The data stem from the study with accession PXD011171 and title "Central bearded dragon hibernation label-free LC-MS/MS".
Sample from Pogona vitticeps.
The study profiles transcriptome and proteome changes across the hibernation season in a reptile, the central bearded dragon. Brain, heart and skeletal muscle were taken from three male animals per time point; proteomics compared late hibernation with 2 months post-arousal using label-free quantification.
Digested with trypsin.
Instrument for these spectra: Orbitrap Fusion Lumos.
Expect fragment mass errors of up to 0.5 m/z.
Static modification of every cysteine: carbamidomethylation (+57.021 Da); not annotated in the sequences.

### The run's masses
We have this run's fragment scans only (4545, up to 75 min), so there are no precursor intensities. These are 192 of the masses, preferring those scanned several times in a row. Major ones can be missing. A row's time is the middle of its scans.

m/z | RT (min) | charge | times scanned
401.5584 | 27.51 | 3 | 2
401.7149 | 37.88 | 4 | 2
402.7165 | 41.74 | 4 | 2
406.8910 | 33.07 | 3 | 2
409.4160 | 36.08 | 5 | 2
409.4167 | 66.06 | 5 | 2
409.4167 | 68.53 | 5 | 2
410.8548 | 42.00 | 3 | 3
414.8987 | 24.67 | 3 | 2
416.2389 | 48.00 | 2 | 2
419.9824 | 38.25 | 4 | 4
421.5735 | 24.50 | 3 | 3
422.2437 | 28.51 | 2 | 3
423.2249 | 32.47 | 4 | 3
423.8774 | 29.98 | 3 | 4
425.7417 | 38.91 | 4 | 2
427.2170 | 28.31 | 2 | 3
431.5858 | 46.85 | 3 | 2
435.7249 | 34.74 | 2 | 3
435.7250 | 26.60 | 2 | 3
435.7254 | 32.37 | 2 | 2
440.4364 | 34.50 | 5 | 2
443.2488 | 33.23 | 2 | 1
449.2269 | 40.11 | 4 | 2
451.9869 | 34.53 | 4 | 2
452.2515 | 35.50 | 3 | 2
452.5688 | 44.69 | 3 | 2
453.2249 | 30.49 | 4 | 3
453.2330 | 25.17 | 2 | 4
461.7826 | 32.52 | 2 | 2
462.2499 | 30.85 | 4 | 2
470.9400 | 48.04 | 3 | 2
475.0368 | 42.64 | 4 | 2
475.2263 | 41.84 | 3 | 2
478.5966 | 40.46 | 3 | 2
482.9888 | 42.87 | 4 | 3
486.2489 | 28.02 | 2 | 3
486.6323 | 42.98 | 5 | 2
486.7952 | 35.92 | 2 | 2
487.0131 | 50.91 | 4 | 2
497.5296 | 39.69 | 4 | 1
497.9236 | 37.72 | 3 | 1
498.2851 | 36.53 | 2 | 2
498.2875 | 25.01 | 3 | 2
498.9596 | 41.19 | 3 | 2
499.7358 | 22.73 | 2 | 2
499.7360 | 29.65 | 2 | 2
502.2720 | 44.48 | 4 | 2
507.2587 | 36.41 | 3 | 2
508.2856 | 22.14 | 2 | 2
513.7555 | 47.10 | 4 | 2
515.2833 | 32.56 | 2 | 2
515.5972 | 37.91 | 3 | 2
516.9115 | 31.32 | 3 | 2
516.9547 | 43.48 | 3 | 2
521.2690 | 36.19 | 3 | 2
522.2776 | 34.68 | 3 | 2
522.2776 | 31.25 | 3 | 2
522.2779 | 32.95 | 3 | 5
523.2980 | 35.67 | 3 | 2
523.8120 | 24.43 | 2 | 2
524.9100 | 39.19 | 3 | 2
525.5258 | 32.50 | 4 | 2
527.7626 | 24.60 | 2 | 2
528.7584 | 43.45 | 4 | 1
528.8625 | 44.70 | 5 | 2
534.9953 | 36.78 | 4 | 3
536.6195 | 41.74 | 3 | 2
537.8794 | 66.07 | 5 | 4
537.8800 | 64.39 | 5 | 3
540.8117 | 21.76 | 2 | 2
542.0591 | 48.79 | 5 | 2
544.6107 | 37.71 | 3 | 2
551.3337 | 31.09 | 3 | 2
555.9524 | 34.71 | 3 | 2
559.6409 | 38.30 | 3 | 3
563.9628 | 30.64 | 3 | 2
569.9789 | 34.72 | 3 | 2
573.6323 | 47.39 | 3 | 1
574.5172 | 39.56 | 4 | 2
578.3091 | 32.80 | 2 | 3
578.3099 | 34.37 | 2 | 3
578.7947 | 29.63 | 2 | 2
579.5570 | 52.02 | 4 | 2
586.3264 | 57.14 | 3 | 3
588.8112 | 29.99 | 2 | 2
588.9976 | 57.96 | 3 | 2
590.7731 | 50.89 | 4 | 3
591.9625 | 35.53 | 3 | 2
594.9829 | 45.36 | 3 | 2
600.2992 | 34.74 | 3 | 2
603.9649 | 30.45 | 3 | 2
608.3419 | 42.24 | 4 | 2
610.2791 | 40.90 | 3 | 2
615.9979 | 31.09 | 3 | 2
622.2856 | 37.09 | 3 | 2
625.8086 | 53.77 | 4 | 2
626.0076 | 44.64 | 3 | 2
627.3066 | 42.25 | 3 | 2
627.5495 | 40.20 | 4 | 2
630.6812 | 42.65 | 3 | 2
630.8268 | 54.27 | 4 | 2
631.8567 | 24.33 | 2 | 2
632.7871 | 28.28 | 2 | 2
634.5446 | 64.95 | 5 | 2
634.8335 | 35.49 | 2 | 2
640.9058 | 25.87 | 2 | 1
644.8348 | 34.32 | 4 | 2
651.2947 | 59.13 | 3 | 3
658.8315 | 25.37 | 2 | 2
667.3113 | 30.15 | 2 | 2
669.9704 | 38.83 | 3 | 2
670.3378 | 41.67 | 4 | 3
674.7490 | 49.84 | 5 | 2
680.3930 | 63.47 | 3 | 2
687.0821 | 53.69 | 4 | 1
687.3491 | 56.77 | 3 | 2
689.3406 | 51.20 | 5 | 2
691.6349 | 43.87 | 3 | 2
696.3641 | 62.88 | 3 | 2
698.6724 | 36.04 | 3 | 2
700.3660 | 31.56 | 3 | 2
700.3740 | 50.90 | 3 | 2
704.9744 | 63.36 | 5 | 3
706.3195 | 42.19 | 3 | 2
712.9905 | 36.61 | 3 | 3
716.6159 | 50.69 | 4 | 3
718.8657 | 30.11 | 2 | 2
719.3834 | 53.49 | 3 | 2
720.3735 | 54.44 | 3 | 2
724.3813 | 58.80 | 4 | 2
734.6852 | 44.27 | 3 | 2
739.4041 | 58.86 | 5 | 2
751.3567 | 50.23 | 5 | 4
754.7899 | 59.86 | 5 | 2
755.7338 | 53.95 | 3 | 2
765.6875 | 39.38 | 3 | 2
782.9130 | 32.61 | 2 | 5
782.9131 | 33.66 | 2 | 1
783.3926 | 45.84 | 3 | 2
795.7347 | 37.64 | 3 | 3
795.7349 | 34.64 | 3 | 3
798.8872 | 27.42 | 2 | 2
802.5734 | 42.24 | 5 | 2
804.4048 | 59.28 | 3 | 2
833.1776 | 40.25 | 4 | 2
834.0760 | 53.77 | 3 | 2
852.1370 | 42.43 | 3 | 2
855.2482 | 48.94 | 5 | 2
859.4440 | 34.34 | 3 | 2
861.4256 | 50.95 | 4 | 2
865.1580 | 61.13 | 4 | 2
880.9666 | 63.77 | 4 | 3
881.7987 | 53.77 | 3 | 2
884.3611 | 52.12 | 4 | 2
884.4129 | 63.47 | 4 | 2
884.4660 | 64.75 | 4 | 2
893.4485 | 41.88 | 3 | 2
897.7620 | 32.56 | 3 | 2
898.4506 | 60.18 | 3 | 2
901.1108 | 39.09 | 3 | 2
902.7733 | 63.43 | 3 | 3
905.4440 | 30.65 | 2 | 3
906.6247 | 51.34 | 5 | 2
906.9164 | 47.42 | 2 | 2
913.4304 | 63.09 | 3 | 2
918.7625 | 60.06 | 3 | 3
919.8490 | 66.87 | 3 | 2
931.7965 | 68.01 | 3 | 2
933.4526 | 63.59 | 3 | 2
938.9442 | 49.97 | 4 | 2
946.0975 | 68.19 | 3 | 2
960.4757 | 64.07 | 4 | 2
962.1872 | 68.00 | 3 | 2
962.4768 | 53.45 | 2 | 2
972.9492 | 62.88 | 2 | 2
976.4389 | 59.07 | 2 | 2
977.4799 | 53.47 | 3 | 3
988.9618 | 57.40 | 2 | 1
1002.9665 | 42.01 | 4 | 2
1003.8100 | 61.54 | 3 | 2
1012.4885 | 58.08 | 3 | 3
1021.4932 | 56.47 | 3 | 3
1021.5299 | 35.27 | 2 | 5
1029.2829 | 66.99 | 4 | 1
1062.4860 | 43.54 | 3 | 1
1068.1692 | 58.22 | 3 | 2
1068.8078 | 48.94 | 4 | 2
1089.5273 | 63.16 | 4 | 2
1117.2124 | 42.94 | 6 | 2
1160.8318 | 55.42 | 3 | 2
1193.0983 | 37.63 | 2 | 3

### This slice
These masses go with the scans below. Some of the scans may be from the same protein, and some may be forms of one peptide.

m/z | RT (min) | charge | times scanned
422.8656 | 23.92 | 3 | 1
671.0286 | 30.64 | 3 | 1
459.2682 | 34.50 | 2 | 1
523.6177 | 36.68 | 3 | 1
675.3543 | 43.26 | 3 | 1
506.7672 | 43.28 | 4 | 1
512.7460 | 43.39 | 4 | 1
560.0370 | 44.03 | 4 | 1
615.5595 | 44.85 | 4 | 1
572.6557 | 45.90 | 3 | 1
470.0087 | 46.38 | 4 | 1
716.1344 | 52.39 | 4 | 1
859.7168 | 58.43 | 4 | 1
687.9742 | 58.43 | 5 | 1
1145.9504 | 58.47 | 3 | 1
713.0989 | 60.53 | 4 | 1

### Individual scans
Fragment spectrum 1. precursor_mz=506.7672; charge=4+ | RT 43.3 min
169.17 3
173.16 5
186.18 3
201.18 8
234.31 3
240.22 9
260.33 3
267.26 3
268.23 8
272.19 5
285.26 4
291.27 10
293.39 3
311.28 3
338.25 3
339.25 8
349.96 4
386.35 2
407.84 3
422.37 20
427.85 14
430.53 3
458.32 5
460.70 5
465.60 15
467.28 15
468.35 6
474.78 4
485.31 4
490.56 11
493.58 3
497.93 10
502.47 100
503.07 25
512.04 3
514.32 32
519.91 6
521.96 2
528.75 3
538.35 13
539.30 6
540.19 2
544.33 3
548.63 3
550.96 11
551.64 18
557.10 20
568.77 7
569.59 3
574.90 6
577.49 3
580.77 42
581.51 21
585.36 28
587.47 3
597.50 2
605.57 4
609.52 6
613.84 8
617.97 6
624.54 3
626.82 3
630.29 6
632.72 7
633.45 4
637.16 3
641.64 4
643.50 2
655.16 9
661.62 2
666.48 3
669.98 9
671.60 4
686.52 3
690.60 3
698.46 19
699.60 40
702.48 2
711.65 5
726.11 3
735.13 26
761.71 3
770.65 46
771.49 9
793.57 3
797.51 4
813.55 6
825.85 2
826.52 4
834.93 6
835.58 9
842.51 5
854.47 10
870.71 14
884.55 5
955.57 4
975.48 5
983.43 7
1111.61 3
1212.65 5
Possible sequences:
1) QGVAEAAGKTKEGVLYMGSK: firm
Matched peaks:
parent-H2O^4+	502.47
y15^2+	770.65
y17^3+	580.77
y13^2+	699.60
y15^3+	514.32
y5	585.36
y14^2+	735.13
y4	422.37
y6	698.46
b5-H2O	467.28
y17^2+	870.71
y8^2+	427.85
b6-H2O	538.35
y14^3+	490.56
y8	854.47
y3	291.27
b14-H2O^2+	655.16
b4-NH3	339.25
b3-NH3	268.23
y11	1212.65
b3	285.26
y7	797.51
b5	485.31
b4-H2O	338.25
b2	186.18
y10	1111.61
b2-NH3	169.17
b3-H2O	267.26
y2	234.31

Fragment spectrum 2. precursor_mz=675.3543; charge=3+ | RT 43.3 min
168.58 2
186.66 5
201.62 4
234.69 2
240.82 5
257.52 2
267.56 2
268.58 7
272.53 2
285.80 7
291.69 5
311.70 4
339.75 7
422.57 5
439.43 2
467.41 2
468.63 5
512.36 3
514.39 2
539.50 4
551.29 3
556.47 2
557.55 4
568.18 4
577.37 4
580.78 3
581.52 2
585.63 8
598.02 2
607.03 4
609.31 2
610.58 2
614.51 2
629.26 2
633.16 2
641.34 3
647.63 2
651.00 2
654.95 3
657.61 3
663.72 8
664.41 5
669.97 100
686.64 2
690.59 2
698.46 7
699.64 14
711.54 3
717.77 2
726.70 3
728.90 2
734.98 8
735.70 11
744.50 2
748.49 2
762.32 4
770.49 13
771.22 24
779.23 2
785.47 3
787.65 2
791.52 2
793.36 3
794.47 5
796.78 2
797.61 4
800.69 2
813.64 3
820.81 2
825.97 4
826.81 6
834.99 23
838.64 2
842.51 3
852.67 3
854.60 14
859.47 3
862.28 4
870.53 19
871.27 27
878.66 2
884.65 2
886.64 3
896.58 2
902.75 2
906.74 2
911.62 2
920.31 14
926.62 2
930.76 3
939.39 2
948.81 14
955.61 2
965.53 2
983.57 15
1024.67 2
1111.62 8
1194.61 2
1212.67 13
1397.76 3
The same neutral mass as scan 1, at another charge and at about the same time. The peaks in common include scan 1's y7, y8, y10, y11, y13^2+, y14^2+, y15^2+ and y17^2+.
Possible sequences:
1) QGVAEAAGKTKEGVLYMGSK: firm
Matched peaks:
y16^2+	834.99
y17^2+	870.53
y9	983.57
y13^2+	699.64
y8	854.60
y19^2+	948.81
y18^2+	920.31
y15^2+	770.49
y11	1212.67
y14^2+	734.98
y10	1111.62
y6	698.46
b9-H2O	794.47
y7	797.61
y11^2+	607.03
y13	1397.76
y9-H2O	965.53
b11-NH3	1024.67

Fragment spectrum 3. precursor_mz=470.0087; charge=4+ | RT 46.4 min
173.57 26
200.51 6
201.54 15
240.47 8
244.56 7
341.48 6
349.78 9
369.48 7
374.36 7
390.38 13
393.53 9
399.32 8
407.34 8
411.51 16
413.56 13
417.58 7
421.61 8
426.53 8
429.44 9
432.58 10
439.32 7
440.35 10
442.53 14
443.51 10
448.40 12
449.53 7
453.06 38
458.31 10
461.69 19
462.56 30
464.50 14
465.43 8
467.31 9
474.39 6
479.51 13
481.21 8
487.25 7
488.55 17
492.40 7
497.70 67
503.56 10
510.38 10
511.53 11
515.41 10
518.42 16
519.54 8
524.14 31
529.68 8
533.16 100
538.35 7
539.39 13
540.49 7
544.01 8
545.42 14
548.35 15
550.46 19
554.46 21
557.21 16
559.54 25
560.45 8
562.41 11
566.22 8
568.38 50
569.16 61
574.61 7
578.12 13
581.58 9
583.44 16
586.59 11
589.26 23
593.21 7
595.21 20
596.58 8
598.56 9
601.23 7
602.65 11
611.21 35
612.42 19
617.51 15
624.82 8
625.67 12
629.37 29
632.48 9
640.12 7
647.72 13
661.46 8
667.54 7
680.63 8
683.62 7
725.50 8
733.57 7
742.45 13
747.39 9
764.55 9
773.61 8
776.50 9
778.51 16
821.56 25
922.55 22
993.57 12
Possible sequences:
1) TVEGAGNIAAATGFVKKDK: firm
Matched peaks:
y10^2+	533.16
y9^2+ or y15^3+	497.70
y11^2+	568.38
b7-H2O	611.21
b7	629.37
y7	821.56
y8	922.55
y4	518.42
y5	617.51
y3	390.38
b8	742.45
y9	993.57
b5	458.31
b6	515.41
y6	764.55
b9^2+	407.34
b15^2+	680.63
b8-NH3	725.50

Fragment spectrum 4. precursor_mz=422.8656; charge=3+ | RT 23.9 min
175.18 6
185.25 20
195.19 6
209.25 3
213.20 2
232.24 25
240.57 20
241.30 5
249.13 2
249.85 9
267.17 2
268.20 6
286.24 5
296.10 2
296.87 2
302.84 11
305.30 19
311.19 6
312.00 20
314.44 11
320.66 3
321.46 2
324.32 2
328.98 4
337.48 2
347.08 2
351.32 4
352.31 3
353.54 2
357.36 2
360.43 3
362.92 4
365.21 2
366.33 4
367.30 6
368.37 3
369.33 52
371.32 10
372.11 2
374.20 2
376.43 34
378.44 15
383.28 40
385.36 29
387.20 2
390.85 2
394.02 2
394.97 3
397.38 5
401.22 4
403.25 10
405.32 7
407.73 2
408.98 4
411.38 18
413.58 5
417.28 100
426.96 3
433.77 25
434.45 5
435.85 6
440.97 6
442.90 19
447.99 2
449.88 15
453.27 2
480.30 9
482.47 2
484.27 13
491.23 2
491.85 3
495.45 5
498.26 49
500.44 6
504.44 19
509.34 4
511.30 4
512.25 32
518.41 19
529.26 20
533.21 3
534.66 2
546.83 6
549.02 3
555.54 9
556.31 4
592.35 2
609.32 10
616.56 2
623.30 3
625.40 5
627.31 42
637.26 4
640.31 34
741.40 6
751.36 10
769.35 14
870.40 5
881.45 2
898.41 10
Possible sequences:
1) (pyro)-QRDEKEEHGR: firm
Matched peaks:
parent-H2O^3+	417.28
y3	369.33
y4	498.26
y5	627.31
b3	383.28
b5	640.31
b6-H2O^2+	376.43
b4	512.25
b6^2+	385.36
y7-H2O^2+	433.77
y2	232.24
y3^2+	185.25
y5-H2O^2+	305.30
y7^2+	442.90
b8^2+	518.41
b7^2+	449.88
y6^2+	378.44
b6	769.35
a4	484.27
y5^2+	314.44
b6-H2O	751.36
b7	898.41
y5-H2O	609.32
y4^2+	249.85
y4-H2O	480.30
y1	175.18
b2	268.20
b5^2+	320.66

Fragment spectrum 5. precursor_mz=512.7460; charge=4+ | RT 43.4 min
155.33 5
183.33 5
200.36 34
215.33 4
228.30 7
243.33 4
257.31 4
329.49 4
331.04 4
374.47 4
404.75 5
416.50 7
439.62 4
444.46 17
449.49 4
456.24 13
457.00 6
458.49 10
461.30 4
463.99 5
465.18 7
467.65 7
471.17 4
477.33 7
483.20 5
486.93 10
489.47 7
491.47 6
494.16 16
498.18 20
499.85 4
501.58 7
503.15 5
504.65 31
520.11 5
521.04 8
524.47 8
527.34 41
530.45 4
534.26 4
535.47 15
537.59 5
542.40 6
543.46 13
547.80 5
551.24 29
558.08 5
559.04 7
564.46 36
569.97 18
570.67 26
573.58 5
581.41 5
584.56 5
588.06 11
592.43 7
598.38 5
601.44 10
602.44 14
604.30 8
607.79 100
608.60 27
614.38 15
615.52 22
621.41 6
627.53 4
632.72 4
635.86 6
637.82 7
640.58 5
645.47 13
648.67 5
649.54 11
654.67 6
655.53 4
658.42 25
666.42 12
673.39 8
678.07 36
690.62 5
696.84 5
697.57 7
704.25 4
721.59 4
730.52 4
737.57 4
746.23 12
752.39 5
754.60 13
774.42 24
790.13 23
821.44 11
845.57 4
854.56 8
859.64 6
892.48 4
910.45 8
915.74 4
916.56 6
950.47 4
Possible sequences:
1) NILESHGLDASHCTPSGPR: firm
Matched peaks:
y17^3+	607.79
y15^3+	527.34
y13^2+	678.07
a2	200.36
y7	774.42
y15^2+	790.13
y14^3+	498.18
y6	614.38
y10^2+	535.47
y8^2+	456.24
y18^3+	645.47
a6	666.42
y14^2+	746.23
y12^2+	649.54

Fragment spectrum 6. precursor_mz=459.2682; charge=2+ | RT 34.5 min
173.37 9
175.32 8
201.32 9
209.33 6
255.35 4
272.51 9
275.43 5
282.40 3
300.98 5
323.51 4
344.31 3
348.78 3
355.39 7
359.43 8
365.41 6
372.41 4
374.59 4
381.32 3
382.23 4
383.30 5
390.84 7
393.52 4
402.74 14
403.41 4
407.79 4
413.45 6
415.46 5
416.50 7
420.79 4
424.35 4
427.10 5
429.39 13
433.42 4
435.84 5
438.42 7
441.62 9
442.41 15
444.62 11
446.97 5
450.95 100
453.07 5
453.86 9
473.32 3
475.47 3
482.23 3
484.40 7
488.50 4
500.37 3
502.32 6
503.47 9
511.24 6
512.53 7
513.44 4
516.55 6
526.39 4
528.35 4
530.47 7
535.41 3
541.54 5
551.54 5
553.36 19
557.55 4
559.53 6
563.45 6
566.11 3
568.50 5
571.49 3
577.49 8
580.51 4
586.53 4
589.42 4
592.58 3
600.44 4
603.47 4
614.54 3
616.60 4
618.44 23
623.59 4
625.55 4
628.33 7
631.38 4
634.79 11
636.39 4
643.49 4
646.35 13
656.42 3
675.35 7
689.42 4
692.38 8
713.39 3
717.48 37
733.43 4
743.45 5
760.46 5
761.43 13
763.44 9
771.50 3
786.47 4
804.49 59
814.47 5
Possible sequences: unidentified

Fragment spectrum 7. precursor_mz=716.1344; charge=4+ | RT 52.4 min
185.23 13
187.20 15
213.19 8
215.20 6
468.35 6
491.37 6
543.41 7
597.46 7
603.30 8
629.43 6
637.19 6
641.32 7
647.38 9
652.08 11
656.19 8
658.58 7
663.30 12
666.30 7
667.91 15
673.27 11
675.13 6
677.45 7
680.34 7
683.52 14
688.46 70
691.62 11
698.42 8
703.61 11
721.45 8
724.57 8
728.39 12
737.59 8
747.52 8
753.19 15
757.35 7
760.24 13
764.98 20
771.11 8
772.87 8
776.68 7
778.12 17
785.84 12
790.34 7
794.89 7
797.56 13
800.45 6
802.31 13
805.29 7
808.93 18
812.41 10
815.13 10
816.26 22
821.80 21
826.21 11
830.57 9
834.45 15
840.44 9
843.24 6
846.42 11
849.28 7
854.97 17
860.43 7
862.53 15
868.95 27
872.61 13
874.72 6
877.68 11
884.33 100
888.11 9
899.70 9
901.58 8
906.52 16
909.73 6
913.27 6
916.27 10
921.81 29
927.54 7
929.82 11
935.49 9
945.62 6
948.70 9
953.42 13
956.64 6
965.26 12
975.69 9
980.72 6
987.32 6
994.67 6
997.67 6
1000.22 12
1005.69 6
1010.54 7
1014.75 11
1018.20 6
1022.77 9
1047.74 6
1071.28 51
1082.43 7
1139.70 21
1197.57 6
Possible sequences:
1) VLSVGKHPDADTLYVERIDVGEPVPR: firm
Matched peaks:
y19^2+	1071.28
y25^3+	921.81
y20^2+	1139.70
y14^2+ or y22^3+	821.80
y13^2+	764.98
y12^2+	683.52
y20^3+	760.24
a2	185.23
y17^2+	965.26
y16^2+	929.82
y18^2+	1022.77
b2	213.19
b7	721.45
y5	597.46
b22^2+	1197.57
y4	468.35
b18^2+	997.67
b8-H2O	800.45
y9^2+	491.37

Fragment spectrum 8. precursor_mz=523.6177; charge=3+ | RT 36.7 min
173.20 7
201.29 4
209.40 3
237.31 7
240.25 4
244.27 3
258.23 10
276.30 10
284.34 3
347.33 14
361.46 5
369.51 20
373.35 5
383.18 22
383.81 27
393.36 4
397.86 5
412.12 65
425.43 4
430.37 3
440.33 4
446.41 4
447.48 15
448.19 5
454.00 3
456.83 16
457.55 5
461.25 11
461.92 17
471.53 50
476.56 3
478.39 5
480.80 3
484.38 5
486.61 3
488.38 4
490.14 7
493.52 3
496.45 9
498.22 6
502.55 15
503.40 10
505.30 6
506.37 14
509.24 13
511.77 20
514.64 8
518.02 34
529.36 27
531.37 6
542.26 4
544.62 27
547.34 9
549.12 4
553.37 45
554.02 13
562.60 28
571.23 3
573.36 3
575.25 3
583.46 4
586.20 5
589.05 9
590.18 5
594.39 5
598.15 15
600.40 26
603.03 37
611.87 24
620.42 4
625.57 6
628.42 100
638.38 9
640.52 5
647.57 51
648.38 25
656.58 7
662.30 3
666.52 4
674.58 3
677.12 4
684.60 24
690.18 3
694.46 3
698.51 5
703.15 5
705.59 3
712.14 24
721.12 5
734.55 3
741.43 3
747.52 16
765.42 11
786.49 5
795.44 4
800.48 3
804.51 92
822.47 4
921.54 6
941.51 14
Possible sequences:
1) TRDGVVHGVTTVAEK: firm
Matched peaks:
b6	628.42
y8	804.51
b8^2+	412.12
b13^2+	647.57
y9^2+	471.53
b11-H2O^2+	553.37
b12-H2O^2+	603.03
parent-H2O^3+	518.02
b11^2+	562.60
b5	529.36
a6	600.40
y6	648.38
b12^2+	611.87
b14^2+	712.14
b7^2+	383.18
b10^2+ or y10-H2O^2+	511.77
y7	747.52
y3	347.33
y9	941.51
b7	765.42
b9^2+	461.25
b2	258.23
y2	276.30
b13-H2O^2+	638.38
y5	547.34
b9	921.54
b2-H2O	240.25
b8	822.47
y4	446.41
b4	430.37
y14^2+	734.55

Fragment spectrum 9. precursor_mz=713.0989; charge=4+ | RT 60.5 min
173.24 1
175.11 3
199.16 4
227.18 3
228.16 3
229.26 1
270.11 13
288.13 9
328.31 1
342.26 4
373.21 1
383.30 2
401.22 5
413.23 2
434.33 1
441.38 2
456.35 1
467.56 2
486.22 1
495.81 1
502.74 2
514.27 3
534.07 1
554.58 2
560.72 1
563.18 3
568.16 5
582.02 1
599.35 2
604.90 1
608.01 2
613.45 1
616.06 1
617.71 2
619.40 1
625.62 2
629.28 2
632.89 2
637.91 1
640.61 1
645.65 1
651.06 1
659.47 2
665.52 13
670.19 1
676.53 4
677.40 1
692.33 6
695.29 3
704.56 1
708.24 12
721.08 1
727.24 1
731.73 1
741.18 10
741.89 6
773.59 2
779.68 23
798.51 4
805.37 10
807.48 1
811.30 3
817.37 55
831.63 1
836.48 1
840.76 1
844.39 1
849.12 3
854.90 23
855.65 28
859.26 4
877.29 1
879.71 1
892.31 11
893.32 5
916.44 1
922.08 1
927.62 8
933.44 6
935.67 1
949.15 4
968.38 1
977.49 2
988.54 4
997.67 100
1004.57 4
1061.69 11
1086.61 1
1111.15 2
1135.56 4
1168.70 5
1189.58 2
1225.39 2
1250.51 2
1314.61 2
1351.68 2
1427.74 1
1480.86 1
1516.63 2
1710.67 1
Possible sequences:
1) SSLLLDVKPWDDETDMAKLEECVR: firm
Matched peaks:
y16^2+	997.67
y20^3+	817.37
y14^2+	855.65
y21^3+	854.90
y19^3+	779.68
b3-H2O	270.11
y16^3+	665.52
y17^3+	708.24
b23^3+ or y22^3+	892.31
y17^2+	1061.69
y6	805.37
b3	288.13
y5	692.33
y7	933.44
b4	401.22
y19^2+	1168.70
y16-H2O^2+	988.54
y8	1004.57
y13^2+	798.51
y15^2+	949.15
y9	1135.56
y4	563.18
b5	514.27
y18^2+	1111.15
y10	1250.51
y14	1710.67

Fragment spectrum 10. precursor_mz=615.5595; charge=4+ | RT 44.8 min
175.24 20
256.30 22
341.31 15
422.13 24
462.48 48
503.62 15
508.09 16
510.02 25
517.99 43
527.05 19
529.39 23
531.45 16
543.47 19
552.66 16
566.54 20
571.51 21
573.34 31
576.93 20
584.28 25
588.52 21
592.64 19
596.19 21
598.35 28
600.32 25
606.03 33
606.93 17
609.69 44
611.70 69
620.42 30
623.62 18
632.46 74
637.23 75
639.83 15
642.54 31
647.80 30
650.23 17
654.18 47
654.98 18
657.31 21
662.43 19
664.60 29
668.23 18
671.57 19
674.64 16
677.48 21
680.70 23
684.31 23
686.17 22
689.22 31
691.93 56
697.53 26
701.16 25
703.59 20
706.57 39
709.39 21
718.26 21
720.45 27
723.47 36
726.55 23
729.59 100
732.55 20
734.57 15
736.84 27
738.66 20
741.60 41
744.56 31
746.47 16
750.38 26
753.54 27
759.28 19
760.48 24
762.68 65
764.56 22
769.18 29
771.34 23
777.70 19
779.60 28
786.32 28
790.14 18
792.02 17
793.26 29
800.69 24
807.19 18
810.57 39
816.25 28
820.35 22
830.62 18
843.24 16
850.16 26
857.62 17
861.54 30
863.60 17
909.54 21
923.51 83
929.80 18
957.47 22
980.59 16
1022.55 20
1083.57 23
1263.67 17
Possible sequences:
1) SSVLITHTEDLPDQPGTHEVQR: firm
Matched peaks:
y19^3+	729.59
y8	923.51
y11^2+	632.46
y20^3+ or b21^3+	762.68
y18^3+	691.93
y8^2+	462.48
y17^3+	654.18
y12^2+	689.22
y15^2+	861.54
y16^3+	620.42
b14^2+ or y6	769.18
b7-H2O	720.45
b10	1083.57
y1 or b2	175.24
y5	668.23
y11	1263.67
y4	531.45
y13^2+	746.47
y17^2+	980.59

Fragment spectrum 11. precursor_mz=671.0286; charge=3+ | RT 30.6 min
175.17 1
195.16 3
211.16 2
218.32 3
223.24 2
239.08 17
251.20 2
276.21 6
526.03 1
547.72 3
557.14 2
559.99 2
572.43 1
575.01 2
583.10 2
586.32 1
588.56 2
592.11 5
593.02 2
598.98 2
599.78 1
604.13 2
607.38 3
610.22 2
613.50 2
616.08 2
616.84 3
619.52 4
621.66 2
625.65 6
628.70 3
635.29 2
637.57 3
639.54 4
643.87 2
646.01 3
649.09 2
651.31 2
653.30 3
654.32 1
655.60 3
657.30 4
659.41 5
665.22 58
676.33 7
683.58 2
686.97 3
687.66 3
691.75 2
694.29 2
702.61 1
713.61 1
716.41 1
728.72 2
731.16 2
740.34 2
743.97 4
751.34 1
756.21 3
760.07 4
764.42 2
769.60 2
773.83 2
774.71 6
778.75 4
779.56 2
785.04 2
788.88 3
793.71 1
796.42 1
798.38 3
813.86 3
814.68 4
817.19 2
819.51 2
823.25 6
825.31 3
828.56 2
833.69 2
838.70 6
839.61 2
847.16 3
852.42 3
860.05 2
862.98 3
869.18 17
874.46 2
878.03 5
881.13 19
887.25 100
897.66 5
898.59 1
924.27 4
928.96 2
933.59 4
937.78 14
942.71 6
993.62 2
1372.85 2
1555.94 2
Possible sequences:
1) HTPESSPGPKPRPASPAVAK: firm
Matched peaks:
y18^2+	887.25
parent-H2O^3+	665.22
b2	239.08
y19^2+	937.78
y17^2+	838.70
b18^2+	897.66
y14^2+	686.97
y2	218.32
a2	211.16

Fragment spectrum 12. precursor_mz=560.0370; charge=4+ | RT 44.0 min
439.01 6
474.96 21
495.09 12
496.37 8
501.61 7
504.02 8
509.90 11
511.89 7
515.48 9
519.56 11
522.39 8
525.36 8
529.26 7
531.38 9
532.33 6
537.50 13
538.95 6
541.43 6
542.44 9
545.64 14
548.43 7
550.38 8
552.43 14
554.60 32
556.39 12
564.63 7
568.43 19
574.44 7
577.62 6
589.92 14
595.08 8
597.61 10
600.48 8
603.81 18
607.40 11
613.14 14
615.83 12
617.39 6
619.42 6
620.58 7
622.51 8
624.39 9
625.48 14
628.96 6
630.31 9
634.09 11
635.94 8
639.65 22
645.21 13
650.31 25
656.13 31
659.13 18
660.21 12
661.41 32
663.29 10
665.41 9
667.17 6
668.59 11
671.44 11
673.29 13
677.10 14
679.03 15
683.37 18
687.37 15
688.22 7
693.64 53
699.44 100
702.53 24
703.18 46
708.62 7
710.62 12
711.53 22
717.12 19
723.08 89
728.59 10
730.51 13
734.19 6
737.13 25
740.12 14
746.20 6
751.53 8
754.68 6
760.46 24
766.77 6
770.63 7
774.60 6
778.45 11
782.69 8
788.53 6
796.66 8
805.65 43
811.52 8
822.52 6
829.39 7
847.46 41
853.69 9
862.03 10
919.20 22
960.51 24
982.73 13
Possible sequences:
1) AAEENIHQREVISVDRSGGGL: firm
Matched peaks:
y19^3+	699.44
y20^3+	723.08
y15^2+	805.65
y9	847.46
y7	661.41
y18^3+	656.13
y14^2+	737.13
y8	760.46
y10	960.51
b11^2+	639.65
y17^2+	919.20
b10^2+	589.92
y16^2+	862.03
y12^2+	595.08

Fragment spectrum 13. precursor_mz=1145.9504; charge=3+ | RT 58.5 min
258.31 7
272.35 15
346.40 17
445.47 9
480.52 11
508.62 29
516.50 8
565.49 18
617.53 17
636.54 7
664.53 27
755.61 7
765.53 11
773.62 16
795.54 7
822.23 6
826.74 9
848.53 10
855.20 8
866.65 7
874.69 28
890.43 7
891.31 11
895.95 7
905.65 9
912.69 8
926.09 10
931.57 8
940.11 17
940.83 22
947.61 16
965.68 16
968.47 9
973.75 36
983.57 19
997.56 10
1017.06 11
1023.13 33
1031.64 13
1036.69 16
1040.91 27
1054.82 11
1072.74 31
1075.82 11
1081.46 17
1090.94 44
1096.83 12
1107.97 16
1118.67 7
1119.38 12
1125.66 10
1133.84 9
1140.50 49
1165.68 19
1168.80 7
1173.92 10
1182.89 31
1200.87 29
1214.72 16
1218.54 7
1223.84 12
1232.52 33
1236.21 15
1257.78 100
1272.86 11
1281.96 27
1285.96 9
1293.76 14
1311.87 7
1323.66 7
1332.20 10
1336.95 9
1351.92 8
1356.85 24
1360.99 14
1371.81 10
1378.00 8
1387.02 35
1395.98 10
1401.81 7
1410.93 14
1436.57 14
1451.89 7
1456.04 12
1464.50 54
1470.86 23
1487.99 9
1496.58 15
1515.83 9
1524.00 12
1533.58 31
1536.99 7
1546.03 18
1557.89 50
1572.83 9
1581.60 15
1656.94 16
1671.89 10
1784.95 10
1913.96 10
Possible sequences:
1) DGVVHGVTTVAEKTKEQVSNVGGAVVTGVTAVAQK: firm
Matched peaks:
y14	1257.78
y30^2+	1464.50
y17	1557.89
y10	973.75
y28^2+	1387.02
b25^2+	1232.52
y31^2+	1533.58
b24^2+	1182.89
y11	1072.74
y13 or y24^2+	1200.87
y9	874.69
b20^2+	1040.91
b7	664.53
b26^2+	1281.96
y15	1356.85
y16	1470.86
b19^2+	983.57
b12	1165.68
b6	565.49
b32^2+	1546.03
b18^2+	940.11
y6	617.53
y3	346.40
b11	1036.69
b10	965.68
y18	1656.94
y8	773.62
y34^3+	1107.97
b10-H2O	947.61
b33^2+	1581.60
b3	272.35
b31^2+	1496.58
y25^2+	1236.21
b28^2+	1360.99
y29^2+	1436.57
b13	1293.76
y30-H2O^2+	1456.04
b8	765.53
b26-H2O^2+	1272.86
y11-H2O or b33^3+	1054.82
b9-H2O	848.53
y20	1913.96
b24-H2O^2+	1173.92
b27^2+	1332.20
y19	1784.95
y26^2+	1285.96
y4	445.47
b16^2+	826.74
y5	516.50
b28-H2O^2+	1351.92
b26^3+	855.20
b22^2+	1118.67
y8-H2O	755.61
b9	866.65
b17^2+	890.43
y2-NH3	258.31
a7	636.54
b32-H2O^2+	1536.99
b30-H2O^2+	1451.89
b25^3+	822.23

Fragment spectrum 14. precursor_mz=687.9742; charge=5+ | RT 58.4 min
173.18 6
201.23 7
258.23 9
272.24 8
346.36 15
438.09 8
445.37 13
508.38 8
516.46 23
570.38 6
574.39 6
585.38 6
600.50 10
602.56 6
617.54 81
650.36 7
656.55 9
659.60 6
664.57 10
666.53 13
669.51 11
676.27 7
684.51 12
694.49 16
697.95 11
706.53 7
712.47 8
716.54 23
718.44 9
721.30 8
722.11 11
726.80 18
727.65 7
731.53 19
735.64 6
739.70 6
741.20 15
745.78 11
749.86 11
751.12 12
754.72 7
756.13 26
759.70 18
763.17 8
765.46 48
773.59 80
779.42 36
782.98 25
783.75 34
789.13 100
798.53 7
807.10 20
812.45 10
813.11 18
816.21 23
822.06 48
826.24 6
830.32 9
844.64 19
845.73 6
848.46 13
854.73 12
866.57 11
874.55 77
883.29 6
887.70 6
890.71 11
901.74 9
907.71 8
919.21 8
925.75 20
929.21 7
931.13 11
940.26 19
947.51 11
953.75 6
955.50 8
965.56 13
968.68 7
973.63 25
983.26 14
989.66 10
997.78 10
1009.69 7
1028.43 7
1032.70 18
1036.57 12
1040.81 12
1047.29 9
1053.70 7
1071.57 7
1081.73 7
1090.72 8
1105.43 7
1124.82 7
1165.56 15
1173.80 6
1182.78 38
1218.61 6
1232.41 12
Same neutral mass as scan 13, in a different charge state and at about the same time. The peaks in common include scan 13's b25^3+, y3, y4, y5, y6, y8, y9 and y10.
Possible sequences:
1) DGVVHGVTTVAEKTKEQVSNVGGAVVTGVTAVAQK: firm
Matched peaks:
b24^3+	789.13
y6	617.54
y8	773.59
y9	874.55
b8	765.46
b25^3+	822.06
b24^2+	1182.78
y17^2+	779.42
y10	973.63
y7	716.54
y5	516.46
b18^2+	940.26
y3	346.36
y4	445.37
b10	965.56
parent-H2O^5+	684.51
b25^2+	1232.41
b20^2+	1040.81
b11	1036.57
b14^2+	697.95
b18-H2O^2+	931.13
b9	866.57
b17^2+	890.71
b7	664.57
y2-NH3	258.23
b5	508.38
b3	272.24
b2	173.18
b24-H2O^2+	1173.80

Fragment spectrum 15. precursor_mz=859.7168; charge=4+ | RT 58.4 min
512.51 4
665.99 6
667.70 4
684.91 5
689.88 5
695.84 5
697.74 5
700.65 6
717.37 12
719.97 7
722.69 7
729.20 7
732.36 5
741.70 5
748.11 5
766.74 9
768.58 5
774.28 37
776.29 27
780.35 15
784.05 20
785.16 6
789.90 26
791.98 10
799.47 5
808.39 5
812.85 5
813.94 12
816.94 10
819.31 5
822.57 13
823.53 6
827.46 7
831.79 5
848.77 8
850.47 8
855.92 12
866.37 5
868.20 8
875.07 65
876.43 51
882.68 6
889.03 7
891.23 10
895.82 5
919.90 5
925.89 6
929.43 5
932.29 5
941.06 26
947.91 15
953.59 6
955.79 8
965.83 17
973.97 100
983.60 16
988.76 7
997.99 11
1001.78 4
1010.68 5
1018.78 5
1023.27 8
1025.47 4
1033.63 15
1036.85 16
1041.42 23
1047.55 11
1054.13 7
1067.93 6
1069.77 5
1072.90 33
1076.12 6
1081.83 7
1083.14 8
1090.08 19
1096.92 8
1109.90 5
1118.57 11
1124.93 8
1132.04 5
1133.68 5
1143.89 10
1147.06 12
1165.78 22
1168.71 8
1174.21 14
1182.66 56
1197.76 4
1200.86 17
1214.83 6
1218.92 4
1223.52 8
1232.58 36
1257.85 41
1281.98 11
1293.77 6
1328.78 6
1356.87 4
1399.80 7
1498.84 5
The same neutral mass as scan 14, at another charge and at about the same time. Recurring here: scan 14's b10, b11, b24^2+, b25^2+ and y10.
Possible sequences:
1) DGVVHGVTTVAEKTKEQVSNVGGAVVTGVTAVAQK: firm
Matched peaks:
y10	973.97
b24^2+	1182.66
y14	1257.85
b25^2+	1232.58
y11	1072.90
b12	1165.78
b10	965.83
y13 or y24^2+	1200.86
b19^2+	983.60
b11	1036.85
b26^2+	1281.98
y12	1143.89
b9-H2O	848.77
y10-H2O	955.79
b13	1293.77
b11-H2O	1018.78
y15	1356.87

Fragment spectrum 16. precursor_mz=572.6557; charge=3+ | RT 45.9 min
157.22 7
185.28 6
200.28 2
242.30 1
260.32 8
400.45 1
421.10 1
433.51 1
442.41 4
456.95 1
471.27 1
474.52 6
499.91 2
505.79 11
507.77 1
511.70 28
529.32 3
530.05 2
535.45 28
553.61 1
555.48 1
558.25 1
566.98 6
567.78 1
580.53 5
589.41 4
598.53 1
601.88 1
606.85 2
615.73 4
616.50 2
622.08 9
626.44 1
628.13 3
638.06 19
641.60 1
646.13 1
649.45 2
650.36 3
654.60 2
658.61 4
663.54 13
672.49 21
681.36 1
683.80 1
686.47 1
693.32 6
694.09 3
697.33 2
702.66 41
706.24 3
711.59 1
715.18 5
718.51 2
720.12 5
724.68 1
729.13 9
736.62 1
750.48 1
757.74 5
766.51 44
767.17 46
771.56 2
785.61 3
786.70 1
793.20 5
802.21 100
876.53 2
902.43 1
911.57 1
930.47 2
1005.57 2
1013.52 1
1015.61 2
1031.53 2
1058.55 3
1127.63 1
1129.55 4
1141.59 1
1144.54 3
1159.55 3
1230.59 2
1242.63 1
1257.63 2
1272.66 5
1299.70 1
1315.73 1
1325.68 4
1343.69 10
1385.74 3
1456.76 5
Possible sequences:
1) IAKELREASEDTILK: firm
Matched peaks:
y14^2+	802.21
y13^2+	766.51
y12^2+	702.66
y14^3+	535.45
y13^3+	511.70
b12^2+	672.49
y11^2+	638.06
b12-H2O^2+	663.54
b12	1343.69
b11^2+	622.08
b13^2+	729.13
y2	260.32
b2	185.28
parent-H2O^3+	566.98
y4	474.52
b13-H2O^2+	720.12
b13	1456.76
y14-H2O^2+	793.20
b12-H2O	1325.68
b4	442.41
y5	589.41
b14^2+	785.61
b9^2+	499.91

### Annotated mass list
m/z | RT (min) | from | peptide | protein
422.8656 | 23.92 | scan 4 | (pyro)-QRDEKEEHGR | HNRNPUL2
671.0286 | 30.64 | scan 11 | HTPESSPGPKPRPASPAVAK | MAP7D1
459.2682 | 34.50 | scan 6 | unknown | -
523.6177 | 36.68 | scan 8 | TRDGVVHGVTTVAEK | SNCA
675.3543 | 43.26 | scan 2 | QGVAEAAGKTKEGVLYMGSK | SNCA
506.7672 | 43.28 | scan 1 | QGVAEAAGKTKEGVLYMGSK | SNCA
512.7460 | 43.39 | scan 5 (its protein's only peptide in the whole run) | NILESHGLDASHCTPSGPR | PDHX (rests on one peptide)
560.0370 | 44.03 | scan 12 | AAEENIHQREVISVDRSGGGL | GPD2
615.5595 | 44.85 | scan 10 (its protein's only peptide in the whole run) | SSVLITHTEDLPDQPGTHEVQR | DMXL2 (rests on one peptide)
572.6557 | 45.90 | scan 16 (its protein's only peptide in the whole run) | IAKELREASEDTILK | ATP5ME (rests on one peptide)
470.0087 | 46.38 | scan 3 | TVEGAGNIAAATGFVKKDK | SNCA
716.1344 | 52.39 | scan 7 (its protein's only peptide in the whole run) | VLSVGKHPDADTLYVERIDVGEPVPR | YARS1 (rests on one peptide)
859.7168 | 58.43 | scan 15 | DGVVHGVTTVAEKTKEQVSNVGGAVVTGVTAVAQK | SNCA
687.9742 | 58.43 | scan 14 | DGVVHGVTTVAEKTKEQVSNVGGAVVTGVTAVAQK | SNCA
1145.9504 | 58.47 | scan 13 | DGVVHGVTTVAEKTKEQVSNVGGAVVTGVTAVAQK | SNCA
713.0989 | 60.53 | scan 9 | SSLLLDVKPWDDETDMAKLEECVR | EEF1B2

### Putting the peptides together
- Scans 1, 2, 3, 8, 13, 14 and 15: 4 peptides of Alpha-synuclein (SNCA, A0A6J0U1H5). These scans cover residues 24-99 of its 140 residues.